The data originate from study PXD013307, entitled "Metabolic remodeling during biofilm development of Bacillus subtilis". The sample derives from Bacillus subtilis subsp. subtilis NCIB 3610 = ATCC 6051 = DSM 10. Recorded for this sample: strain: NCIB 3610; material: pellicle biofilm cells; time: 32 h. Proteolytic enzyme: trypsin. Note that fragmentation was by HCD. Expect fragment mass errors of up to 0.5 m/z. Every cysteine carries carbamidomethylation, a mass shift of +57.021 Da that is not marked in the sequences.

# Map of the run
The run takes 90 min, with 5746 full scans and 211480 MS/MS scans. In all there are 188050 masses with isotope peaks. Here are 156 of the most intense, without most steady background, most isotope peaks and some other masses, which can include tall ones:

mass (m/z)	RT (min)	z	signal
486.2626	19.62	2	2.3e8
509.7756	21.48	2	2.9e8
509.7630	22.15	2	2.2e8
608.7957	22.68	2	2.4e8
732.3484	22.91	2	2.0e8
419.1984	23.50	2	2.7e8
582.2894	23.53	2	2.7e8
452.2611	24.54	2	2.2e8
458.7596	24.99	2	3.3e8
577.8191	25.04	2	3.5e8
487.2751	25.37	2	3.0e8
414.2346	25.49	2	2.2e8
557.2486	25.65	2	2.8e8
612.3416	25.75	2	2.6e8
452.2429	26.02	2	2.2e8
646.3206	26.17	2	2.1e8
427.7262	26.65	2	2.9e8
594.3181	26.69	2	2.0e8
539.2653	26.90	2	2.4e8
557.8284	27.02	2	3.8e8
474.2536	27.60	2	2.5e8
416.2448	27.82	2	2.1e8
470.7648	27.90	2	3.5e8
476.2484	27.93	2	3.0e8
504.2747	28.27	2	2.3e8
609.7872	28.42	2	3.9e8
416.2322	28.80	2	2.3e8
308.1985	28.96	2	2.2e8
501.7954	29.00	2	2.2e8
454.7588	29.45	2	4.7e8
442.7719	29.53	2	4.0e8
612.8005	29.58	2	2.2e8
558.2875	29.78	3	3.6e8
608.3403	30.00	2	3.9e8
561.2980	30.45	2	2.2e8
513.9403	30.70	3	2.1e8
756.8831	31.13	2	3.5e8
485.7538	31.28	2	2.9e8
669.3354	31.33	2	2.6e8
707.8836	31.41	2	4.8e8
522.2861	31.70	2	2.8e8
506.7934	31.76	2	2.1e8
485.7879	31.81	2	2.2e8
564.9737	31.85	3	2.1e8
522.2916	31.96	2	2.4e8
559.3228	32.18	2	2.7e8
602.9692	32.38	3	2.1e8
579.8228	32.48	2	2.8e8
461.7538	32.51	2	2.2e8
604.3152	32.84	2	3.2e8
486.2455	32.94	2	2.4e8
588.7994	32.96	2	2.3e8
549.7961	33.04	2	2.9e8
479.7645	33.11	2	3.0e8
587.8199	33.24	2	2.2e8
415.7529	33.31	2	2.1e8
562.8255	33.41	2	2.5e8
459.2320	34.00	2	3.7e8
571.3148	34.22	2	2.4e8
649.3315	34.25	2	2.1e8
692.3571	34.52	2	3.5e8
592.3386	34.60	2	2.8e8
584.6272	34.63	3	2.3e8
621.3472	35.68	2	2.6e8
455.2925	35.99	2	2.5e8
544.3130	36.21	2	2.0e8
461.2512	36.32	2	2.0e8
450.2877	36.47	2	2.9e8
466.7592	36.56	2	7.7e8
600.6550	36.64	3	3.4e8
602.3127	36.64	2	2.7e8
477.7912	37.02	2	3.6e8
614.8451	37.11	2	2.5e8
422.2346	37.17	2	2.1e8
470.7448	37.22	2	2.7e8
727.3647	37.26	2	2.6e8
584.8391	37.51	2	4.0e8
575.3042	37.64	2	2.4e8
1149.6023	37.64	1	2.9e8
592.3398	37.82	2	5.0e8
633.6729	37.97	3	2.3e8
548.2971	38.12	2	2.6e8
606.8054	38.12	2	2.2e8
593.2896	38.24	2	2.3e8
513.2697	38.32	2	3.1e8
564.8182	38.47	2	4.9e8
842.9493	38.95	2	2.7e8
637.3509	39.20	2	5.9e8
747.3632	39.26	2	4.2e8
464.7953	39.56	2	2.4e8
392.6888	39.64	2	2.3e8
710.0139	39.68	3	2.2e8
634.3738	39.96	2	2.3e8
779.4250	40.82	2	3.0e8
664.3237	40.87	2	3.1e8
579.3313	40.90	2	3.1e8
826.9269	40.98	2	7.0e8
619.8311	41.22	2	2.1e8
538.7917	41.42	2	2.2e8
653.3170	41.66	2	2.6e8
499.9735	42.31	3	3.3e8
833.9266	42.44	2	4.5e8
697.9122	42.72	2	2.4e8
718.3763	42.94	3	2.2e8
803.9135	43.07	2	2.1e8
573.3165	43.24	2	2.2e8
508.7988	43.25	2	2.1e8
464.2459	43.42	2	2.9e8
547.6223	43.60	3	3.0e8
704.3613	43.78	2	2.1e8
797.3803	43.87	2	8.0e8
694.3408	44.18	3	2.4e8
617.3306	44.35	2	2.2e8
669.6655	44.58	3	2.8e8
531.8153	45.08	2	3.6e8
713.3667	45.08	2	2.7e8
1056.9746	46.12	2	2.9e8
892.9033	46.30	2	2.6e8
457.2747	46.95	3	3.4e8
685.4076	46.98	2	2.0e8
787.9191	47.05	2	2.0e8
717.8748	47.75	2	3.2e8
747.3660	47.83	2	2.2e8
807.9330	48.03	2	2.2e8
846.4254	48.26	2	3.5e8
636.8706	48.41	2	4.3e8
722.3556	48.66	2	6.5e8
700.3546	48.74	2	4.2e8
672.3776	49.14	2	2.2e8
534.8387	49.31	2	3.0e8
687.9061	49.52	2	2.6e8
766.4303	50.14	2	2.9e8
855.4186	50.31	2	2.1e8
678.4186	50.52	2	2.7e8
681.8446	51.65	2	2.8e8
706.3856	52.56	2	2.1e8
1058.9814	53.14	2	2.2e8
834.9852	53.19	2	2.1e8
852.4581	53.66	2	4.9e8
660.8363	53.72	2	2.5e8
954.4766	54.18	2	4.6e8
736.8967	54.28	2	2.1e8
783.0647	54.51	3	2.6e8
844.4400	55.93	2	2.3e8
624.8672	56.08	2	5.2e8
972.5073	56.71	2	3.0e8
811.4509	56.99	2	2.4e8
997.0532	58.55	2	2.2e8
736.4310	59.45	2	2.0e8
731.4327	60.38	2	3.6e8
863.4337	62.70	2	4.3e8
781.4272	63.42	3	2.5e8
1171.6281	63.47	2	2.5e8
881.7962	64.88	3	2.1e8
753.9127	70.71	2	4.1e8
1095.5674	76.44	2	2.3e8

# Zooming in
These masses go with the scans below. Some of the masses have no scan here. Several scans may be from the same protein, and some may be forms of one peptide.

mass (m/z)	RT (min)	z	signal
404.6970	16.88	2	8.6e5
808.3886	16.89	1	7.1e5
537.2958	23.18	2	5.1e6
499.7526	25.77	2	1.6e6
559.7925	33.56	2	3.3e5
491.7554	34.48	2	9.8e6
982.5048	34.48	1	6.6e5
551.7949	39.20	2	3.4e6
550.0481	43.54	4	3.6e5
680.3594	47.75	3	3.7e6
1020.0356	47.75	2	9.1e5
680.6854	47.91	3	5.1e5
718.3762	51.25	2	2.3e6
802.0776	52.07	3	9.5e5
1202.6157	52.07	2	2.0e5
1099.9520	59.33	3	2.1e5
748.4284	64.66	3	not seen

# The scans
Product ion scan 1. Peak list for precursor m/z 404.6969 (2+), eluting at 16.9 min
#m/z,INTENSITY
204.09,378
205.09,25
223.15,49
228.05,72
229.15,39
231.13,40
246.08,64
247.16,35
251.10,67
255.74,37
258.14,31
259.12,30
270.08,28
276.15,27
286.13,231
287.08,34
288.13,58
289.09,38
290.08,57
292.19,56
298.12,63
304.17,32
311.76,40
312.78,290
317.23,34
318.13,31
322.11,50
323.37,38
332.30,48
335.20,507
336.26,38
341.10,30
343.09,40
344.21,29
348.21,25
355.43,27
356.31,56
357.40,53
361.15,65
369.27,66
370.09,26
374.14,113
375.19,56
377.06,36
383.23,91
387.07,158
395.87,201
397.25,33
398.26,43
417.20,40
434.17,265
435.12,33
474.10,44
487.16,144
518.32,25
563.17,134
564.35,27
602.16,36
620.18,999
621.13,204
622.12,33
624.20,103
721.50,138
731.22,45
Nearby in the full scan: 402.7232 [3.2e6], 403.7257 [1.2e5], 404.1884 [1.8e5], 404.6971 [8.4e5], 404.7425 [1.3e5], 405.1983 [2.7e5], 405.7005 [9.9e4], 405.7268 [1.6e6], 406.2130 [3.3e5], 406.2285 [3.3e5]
Peptide call: STGEVMGK, very high
Protein: Carbamoyl phosphate synthase pyrimidine-specific large chain (pyrAB, P25994)
Fragment annotation:
204.09 y2
228.05 b3-H2O
246.08 b3
335.20 y3
395.87 precursor-H2O²⁺
434.17 y4
435.12 y4+i
474.10 b5
563.17 y5
564.35 y5+i
620.18 y6
621.13 y6+i
721.50 y7

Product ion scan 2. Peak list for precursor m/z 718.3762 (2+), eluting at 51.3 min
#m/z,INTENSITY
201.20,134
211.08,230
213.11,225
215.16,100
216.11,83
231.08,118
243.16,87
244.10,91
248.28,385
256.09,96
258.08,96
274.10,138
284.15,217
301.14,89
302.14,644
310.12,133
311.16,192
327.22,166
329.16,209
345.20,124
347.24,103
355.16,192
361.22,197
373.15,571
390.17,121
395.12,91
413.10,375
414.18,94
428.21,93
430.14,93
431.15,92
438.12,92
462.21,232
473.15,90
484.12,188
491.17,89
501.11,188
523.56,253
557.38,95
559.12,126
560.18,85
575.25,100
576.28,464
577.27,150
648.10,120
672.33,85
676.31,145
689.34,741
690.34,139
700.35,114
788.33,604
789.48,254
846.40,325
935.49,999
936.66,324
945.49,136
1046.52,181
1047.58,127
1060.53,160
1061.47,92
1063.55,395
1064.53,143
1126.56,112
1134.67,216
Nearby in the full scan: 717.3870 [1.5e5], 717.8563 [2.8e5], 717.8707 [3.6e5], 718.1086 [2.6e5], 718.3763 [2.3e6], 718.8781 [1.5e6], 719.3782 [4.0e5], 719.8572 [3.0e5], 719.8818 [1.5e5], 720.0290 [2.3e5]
Peptide call: N[+0.9840]GEAQFVINTLTK, high
Protein: Carbamoyl phosphate synthase pyrimidine-specific large chain (pyrAB, P25994)
Fragment annotation:
231.08 y2-NH3
248.28 y2
274.10 a3
302.14 b3
345.20 y6²⁺ or a4
355.16 b4-H2O
361.22 y3
373.15 b4
462.21 y4
473.15 a5
484.12 b5-NH3
501.11 b5
576.28 y5
577.27 y5+i
672.33 y6-NH3
689.34 y6
690.34 y6+i
788.33 y7
789.48 y7+i
935.49 y8
936.66 y8+i
1046.52 y9-NH3
1047.58 y9-NH3+i
1063.55 y9
1064.53 y9+i
1134.67 y10

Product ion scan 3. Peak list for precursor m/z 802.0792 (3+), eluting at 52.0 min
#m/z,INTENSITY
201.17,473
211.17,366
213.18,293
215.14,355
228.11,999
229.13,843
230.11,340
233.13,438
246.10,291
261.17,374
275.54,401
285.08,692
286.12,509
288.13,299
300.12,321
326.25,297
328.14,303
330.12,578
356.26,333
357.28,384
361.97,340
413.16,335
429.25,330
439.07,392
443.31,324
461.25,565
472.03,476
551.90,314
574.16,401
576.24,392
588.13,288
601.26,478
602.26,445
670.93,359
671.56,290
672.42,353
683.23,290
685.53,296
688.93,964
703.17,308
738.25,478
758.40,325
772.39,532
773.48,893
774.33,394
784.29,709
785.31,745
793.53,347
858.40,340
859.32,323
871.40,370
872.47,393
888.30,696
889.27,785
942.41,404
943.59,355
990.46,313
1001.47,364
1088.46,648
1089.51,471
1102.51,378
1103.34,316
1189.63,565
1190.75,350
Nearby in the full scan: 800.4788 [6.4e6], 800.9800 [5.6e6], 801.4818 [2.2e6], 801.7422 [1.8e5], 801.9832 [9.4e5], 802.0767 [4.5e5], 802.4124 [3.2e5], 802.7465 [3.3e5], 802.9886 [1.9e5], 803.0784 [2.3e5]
Peptide call: RESVENGVACLTSLDTAEAILR, very high
Protein: Carbamoyl phosphate synthase pyrimidine-specific large chain (pyrAB, P25994)
Fragment annotation:
288.13 y2
551.90 b10²⁺
601.26 y5 or b5
672.42 y6
772.39 b7
773.48 y7
774.33 y7+i
871.40 b8
888.30 y8
942.41 b9
1001.47 y9
1088.46 y10
1089.51 y10+i
1102.51 b10
1103.34 b10+i
1189.63 y11
1190.75 y11+i

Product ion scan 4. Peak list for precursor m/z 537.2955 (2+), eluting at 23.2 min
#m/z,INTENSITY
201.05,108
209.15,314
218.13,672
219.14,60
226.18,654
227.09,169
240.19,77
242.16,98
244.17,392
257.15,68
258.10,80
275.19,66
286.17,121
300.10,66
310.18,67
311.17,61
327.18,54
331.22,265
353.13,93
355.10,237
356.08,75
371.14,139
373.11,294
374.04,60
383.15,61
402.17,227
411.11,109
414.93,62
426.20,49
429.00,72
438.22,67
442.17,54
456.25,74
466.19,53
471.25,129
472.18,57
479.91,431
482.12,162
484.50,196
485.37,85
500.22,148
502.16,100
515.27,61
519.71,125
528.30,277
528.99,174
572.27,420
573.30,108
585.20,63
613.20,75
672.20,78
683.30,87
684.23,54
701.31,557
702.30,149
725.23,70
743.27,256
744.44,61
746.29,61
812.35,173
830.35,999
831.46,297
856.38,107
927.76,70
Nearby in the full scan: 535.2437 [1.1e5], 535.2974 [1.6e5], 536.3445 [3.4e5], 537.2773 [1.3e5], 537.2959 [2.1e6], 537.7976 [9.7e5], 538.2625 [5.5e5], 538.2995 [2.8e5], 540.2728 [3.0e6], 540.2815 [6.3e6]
Peptide call: DKEEGLAIAK, very high
Protein: Carbamoyl phosphate synthase pyrimidine-specific large chain (pyrAB, P25994)
Fragment annotation:
201.05 y2-NH3
218.13 y2
226.18 b2-H2O
244.17 b2
258.10 y5²⁺
331.22 y3
355.10 b3-H2O
373.11 b3
374.04 b3+i
402.17 y4
479.91 y9²⁺
502.16 b4
515.27 y5
528.30 precursor-H2O²⁺
572.27 y6
573.30 y6+i
672.20 b6
683.30 y7-H2O
701.31 y7
702.30 y7+i
725.23 b7-H2O
743.27 b7
744.44 b7+i
812.35 y8-H2O
830.35 y8
831.46 y8+i
856.38 b8

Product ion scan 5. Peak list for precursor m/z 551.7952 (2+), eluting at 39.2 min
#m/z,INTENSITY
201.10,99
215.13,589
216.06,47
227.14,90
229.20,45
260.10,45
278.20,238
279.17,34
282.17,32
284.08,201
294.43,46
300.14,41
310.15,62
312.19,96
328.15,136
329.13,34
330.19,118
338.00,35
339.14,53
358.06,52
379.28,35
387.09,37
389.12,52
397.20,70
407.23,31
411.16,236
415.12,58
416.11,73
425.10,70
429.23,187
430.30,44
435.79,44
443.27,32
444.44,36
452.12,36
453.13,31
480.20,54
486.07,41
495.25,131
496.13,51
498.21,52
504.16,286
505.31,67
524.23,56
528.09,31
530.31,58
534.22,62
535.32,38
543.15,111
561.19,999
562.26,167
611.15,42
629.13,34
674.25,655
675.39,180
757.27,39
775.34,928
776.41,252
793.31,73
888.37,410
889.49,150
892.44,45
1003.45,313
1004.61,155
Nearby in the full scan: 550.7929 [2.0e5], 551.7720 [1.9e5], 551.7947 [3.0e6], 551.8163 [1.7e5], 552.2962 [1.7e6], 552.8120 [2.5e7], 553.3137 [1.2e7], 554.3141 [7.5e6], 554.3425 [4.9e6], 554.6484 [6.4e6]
Peptide call: VDITLGPEMK, very high
Protein: Carbamoyl phosphate synthase pyrimidine-specific large chain (pyrAB, P25994)
Fragment annotation:
215.13 b2
260.10 y2-H2O
278.20 y2
300.14 a3
310.15 b3-H2O
328.15 b3
389.12 y3-H2O
407.23 y3
411.16 b4-H2O
429.23 b4
430.30 b4+i
504.16 y4
505.31 y4+i
524.23 b5-H2O
561.19 y5
562.26 y5+i
674.25 y6
675.39 y6+i
757.27 y7-H2O
775.34 y7
776.41 y7+i
888.37 y8
889.49 y8+i
1003.45 y9
1004.61 y9+i

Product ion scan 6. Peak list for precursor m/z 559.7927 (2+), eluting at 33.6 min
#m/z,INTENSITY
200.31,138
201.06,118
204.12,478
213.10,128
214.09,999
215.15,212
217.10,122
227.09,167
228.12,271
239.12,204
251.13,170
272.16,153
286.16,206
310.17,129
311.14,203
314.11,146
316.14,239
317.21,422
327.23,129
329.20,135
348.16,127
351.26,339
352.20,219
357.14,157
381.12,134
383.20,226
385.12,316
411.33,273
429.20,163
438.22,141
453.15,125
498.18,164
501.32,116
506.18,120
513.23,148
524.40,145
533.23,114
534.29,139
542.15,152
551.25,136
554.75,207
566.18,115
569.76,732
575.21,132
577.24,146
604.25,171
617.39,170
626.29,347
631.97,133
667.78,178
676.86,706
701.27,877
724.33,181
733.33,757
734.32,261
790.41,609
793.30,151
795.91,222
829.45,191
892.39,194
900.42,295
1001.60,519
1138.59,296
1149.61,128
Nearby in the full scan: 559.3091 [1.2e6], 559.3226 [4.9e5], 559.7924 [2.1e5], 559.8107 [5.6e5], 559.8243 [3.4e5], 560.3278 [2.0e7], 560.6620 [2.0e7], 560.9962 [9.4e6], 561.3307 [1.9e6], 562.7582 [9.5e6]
Peptide call: VDITLGPEM[+15.9949]K, high
Protein: Carbamoyl phosphate synthase pyrimidine-specific large chain (pyrAB, P25994)
Fragment annotation:
310.17 b3-H2O
411.33 b4-H2O
429.20 b4
524.40 b5-H2O
542.15 b5
577.24 y5

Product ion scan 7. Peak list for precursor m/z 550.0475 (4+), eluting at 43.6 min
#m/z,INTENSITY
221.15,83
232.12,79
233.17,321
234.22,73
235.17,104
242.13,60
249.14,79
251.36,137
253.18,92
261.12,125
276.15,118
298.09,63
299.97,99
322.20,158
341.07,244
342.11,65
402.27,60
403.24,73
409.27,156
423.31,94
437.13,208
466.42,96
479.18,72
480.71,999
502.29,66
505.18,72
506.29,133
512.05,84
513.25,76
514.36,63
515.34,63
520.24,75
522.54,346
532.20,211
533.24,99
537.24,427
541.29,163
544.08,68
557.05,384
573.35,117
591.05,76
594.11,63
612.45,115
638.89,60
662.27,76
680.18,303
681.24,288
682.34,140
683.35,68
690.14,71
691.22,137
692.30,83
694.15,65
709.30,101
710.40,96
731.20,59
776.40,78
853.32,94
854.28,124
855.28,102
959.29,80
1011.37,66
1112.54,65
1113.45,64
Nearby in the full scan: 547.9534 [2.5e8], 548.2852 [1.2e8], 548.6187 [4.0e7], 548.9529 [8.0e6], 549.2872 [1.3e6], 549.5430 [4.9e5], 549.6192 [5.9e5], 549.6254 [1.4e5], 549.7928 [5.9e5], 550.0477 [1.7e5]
Peptide call: RFHAIGYNILATEGTAGYLK selected as M+2, high; else RFHAIGYN[+0.9840]ILATEGTAGYLK selected as M+1, very low
The extra dalton could be deamidation or an isotope peak.
Protein: Carbamoyl phosphate synthase pyrimidine-specific large chain (pyrAB, P25994)
Fragment annotation (top candidate):
221.15 b3²⁺
242.13 y2-H2O
276.15 a2 or y5²⁺
423.31 y3 or b7²⁺
480.71 b8²⁺
512.05 b4
537.24 b9²⁺
709.30 y7
959.29 b8 or b18-H2O²⁺

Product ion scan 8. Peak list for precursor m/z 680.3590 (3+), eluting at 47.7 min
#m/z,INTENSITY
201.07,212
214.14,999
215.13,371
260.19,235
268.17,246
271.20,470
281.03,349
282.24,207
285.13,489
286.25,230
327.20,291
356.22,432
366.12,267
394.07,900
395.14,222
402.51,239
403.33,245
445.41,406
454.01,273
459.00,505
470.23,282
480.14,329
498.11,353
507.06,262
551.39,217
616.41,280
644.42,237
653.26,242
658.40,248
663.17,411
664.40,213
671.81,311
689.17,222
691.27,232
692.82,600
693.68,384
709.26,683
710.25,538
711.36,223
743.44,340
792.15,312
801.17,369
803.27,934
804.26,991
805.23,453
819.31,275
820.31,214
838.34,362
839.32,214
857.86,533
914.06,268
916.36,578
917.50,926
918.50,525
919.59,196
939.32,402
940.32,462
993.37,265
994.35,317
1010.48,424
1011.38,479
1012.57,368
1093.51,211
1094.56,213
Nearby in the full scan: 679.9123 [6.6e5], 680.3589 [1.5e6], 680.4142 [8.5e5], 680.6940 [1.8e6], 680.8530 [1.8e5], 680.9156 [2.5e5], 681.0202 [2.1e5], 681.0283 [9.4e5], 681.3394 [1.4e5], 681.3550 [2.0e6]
Peptide call: FHAIGYNILATEGTAGYLK, very high
Protein: Carbamoyl phosphate synthase pyrimidine-specific large chain (pyrAB, P25994)
Fragment annotation:
260.19 y2
285.13 b2
356.22 b3
470.23 y9²⁺
480.14 y4
689.17 b6
691.27 y7-H2O
709.26 y7
803.27 b7
838.34 y8
839.32 y8+i
916.36 b8
939.32 y9
993.37 y10-NH3
1010.48 y10

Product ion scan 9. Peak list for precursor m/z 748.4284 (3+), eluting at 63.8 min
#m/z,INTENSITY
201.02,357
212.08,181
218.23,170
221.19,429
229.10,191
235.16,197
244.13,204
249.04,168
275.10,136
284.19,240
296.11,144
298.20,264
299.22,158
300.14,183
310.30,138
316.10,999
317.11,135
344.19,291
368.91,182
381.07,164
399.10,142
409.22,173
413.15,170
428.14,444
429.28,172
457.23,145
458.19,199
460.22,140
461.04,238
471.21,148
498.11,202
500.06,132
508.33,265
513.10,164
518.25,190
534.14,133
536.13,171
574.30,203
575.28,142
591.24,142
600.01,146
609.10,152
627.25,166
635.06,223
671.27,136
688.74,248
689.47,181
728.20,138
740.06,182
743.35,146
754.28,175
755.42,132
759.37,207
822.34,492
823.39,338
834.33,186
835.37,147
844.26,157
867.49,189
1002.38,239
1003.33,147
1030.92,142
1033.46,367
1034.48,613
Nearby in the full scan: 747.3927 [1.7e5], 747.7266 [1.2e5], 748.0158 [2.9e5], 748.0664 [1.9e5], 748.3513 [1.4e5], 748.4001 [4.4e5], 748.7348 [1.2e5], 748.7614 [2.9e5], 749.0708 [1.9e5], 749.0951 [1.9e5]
Peptide call: ALIASGIQIPNYGSVLLTVADK, high
Protein: Carbamoyl phosphate synthase pyrimidine-specific large chain (pyrAB, P25994)
Fragment annotation:
244.13 y2-H2O
298.20 b3
316.10 y3-NH3
688.74 y13²⁺
754.28 b8
759.37 y7
867.49 b9
1002.38 y10
1003.33 y10+i

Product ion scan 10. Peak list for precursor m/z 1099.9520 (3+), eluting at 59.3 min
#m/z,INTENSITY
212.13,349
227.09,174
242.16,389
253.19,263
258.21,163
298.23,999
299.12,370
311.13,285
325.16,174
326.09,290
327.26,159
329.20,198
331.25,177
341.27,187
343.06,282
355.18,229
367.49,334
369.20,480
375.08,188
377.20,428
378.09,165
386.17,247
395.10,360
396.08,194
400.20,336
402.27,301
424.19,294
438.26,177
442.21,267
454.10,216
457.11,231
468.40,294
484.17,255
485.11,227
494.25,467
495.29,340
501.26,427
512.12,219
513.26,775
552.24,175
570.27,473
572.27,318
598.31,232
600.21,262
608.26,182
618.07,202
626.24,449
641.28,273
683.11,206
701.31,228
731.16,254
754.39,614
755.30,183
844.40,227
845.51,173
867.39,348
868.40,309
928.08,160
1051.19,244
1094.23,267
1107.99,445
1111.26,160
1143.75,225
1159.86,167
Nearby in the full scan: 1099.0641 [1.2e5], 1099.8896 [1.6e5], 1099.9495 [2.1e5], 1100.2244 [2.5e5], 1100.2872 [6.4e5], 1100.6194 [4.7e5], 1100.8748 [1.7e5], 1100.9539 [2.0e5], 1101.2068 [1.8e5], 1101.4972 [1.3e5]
Relative to scan 9, the neutral mass is about 1054.57 Da heavier. Recurring here: that scan's b3, b8 and b9.
Peptide call: ALIASGIQIPNYGSVLLTVADKDKEEGLAIAK, high
Protein: Carbamoyl phosphate synthase pyrimidine-specific large chain (pyrAB, P25994)
Fragment annotation:
258.21 y5²⁺
298.23 b3
331.25 y3
369.20 b4
402.27 y4
438.26 b5-H2O
513.26 b6
572.27 y6
598.31 a7
608.26 b7-H2O
626.24 b7
701.31 y7
754.39 b8
755.30 b8+i
867.39 b9
1094.23 precursor-H2O³⁺

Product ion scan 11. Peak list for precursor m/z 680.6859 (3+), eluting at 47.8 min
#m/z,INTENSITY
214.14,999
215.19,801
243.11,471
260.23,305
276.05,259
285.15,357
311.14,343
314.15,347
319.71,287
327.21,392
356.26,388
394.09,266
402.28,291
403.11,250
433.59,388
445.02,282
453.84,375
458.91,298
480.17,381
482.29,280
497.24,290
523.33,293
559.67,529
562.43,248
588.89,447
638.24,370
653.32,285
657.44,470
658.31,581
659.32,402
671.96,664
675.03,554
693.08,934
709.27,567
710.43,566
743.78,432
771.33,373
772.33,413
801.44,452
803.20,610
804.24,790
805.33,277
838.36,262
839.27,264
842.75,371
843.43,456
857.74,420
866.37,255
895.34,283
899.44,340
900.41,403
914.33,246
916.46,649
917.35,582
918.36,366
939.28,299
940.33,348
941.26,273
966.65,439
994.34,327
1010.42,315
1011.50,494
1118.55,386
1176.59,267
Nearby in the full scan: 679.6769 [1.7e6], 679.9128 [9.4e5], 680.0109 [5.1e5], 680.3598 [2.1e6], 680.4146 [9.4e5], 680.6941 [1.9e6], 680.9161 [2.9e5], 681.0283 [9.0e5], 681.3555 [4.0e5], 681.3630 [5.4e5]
Peptide call: no reliable match

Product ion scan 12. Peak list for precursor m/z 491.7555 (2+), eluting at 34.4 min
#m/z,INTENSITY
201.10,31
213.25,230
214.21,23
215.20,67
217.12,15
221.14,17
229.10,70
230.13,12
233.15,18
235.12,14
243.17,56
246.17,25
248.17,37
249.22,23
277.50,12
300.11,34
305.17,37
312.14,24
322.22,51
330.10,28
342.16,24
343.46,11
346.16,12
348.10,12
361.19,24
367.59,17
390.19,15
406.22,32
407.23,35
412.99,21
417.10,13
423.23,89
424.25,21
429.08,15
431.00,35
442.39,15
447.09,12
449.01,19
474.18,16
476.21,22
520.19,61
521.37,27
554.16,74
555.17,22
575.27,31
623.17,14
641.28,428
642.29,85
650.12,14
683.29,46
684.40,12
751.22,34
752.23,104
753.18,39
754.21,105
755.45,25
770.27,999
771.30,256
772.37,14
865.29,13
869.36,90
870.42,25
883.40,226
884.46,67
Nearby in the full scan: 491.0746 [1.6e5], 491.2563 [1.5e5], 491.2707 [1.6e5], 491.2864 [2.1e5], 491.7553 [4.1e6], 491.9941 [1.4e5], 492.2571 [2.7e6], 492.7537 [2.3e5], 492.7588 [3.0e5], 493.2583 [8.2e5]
Peptide call: VLESMTFR, very high
Protein: Carbamoyl phosphate synthase pyrimidine-specific large chain (pyrAB, P25994)
Fragment annotation:
213.25 b2
305.17 y2-NH3
322.22 y2
342.16 b3
406.22 y3-NH3
423.23 y3
424.25 y3+i
554.16 y4
555.17 y4+i
641.28 y5
642.29 y5+i
752.23 y6-H2O
753.18 y6-H2O+i
770.27 y6
771.30 y6+i
883.40 y7
884.46 y7+i

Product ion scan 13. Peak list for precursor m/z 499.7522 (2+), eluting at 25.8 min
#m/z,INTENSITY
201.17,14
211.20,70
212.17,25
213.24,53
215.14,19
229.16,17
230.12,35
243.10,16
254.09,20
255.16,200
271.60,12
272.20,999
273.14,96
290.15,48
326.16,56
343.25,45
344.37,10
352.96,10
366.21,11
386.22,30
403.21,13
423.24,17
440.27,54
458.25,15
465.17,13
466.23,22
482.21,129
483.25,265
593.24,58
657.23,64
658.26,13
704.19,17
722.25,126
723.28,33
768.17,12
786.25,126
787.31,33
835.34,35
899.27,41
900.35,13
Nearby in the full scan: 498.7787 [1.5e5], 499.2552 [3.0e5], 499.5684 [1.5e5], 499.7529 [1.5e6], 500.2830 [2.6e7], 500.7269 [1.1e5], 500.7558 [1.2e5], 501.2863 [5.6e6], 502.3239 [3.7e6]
Against scan 12, this peptide measures about 15.99 Da heavier. The peaks in common include scan 12's b2. Moved by the same mass: scan 12's y5 to 657.23, y6 to 786.25, y7 to 899.27.
Peptide call: VLESM[+15.9949]TFR, high
Protein: Carbamoyl phosphate synthase pyrimidine-specific large chain (pyrAB, P25994)
Fragment annotation:
213.24 b2
657.23 y5
658.26 y5+i
786.25 y6
787.31 y6+i
899.27 y7
900.35 y7+i

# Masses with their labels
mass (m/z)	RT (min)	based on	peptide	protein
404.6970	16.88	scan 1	STGEVMGK	pyrAB
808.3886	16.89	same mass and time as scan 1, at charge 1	STGEVMGK	pyrAB
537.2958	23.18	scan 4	DKEEGLAIAK	pyrAB
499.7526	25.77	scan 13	VLESM[+15.9949]TFR	pyrAB
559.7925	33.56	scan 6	VDITLGPEM[+15.9949]K	pyrAB
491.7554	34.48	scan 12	VLESMTFR	pyrAB
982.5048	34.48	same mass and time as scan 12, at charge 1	VLESMTFR	pyrAB
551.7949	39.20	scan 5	VDITLGPEMK	pyrAB
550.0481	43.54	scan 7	RFHAIGYNILATEGTAGYLK selected as M+2	pyrAB
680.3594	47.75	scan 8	FHAIGYNILATEGTAGYLK	pyrAB
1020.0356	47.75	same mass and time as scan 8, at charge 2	FHAIGYNILATEGTAGYLK	pyrAB
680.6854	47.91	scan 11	not assigned	-
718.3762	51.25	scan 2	N[+0.9840]GEAQFVINTLTK	pyrAB
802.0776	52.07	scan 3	RESVENGVACLTSLDTAEAILR	pyrAB
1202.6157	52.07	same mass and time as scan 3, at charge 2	RESVENGVACLTSLDTAEAILR	pyrAB
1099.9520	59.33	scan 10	ALIASGIQIPNYGSVLLTVADKDKEEGLAIAK	pyrAB
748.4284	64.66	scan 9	ALIASGIQIPNYGSVLLTVADK	pyrAB

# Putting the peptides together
- Scans 1, 2, 3, 4, 5, 6, 7, 8, 9, 10, 12 and 13: 10 peptides of Carbamoyl phosphate synthase pyrimidine-specific large chain (pyrAB, P25994). These scans cover residues 896-913, 924-975, 1000-1012 and 1025-1054 of its 1071 residues.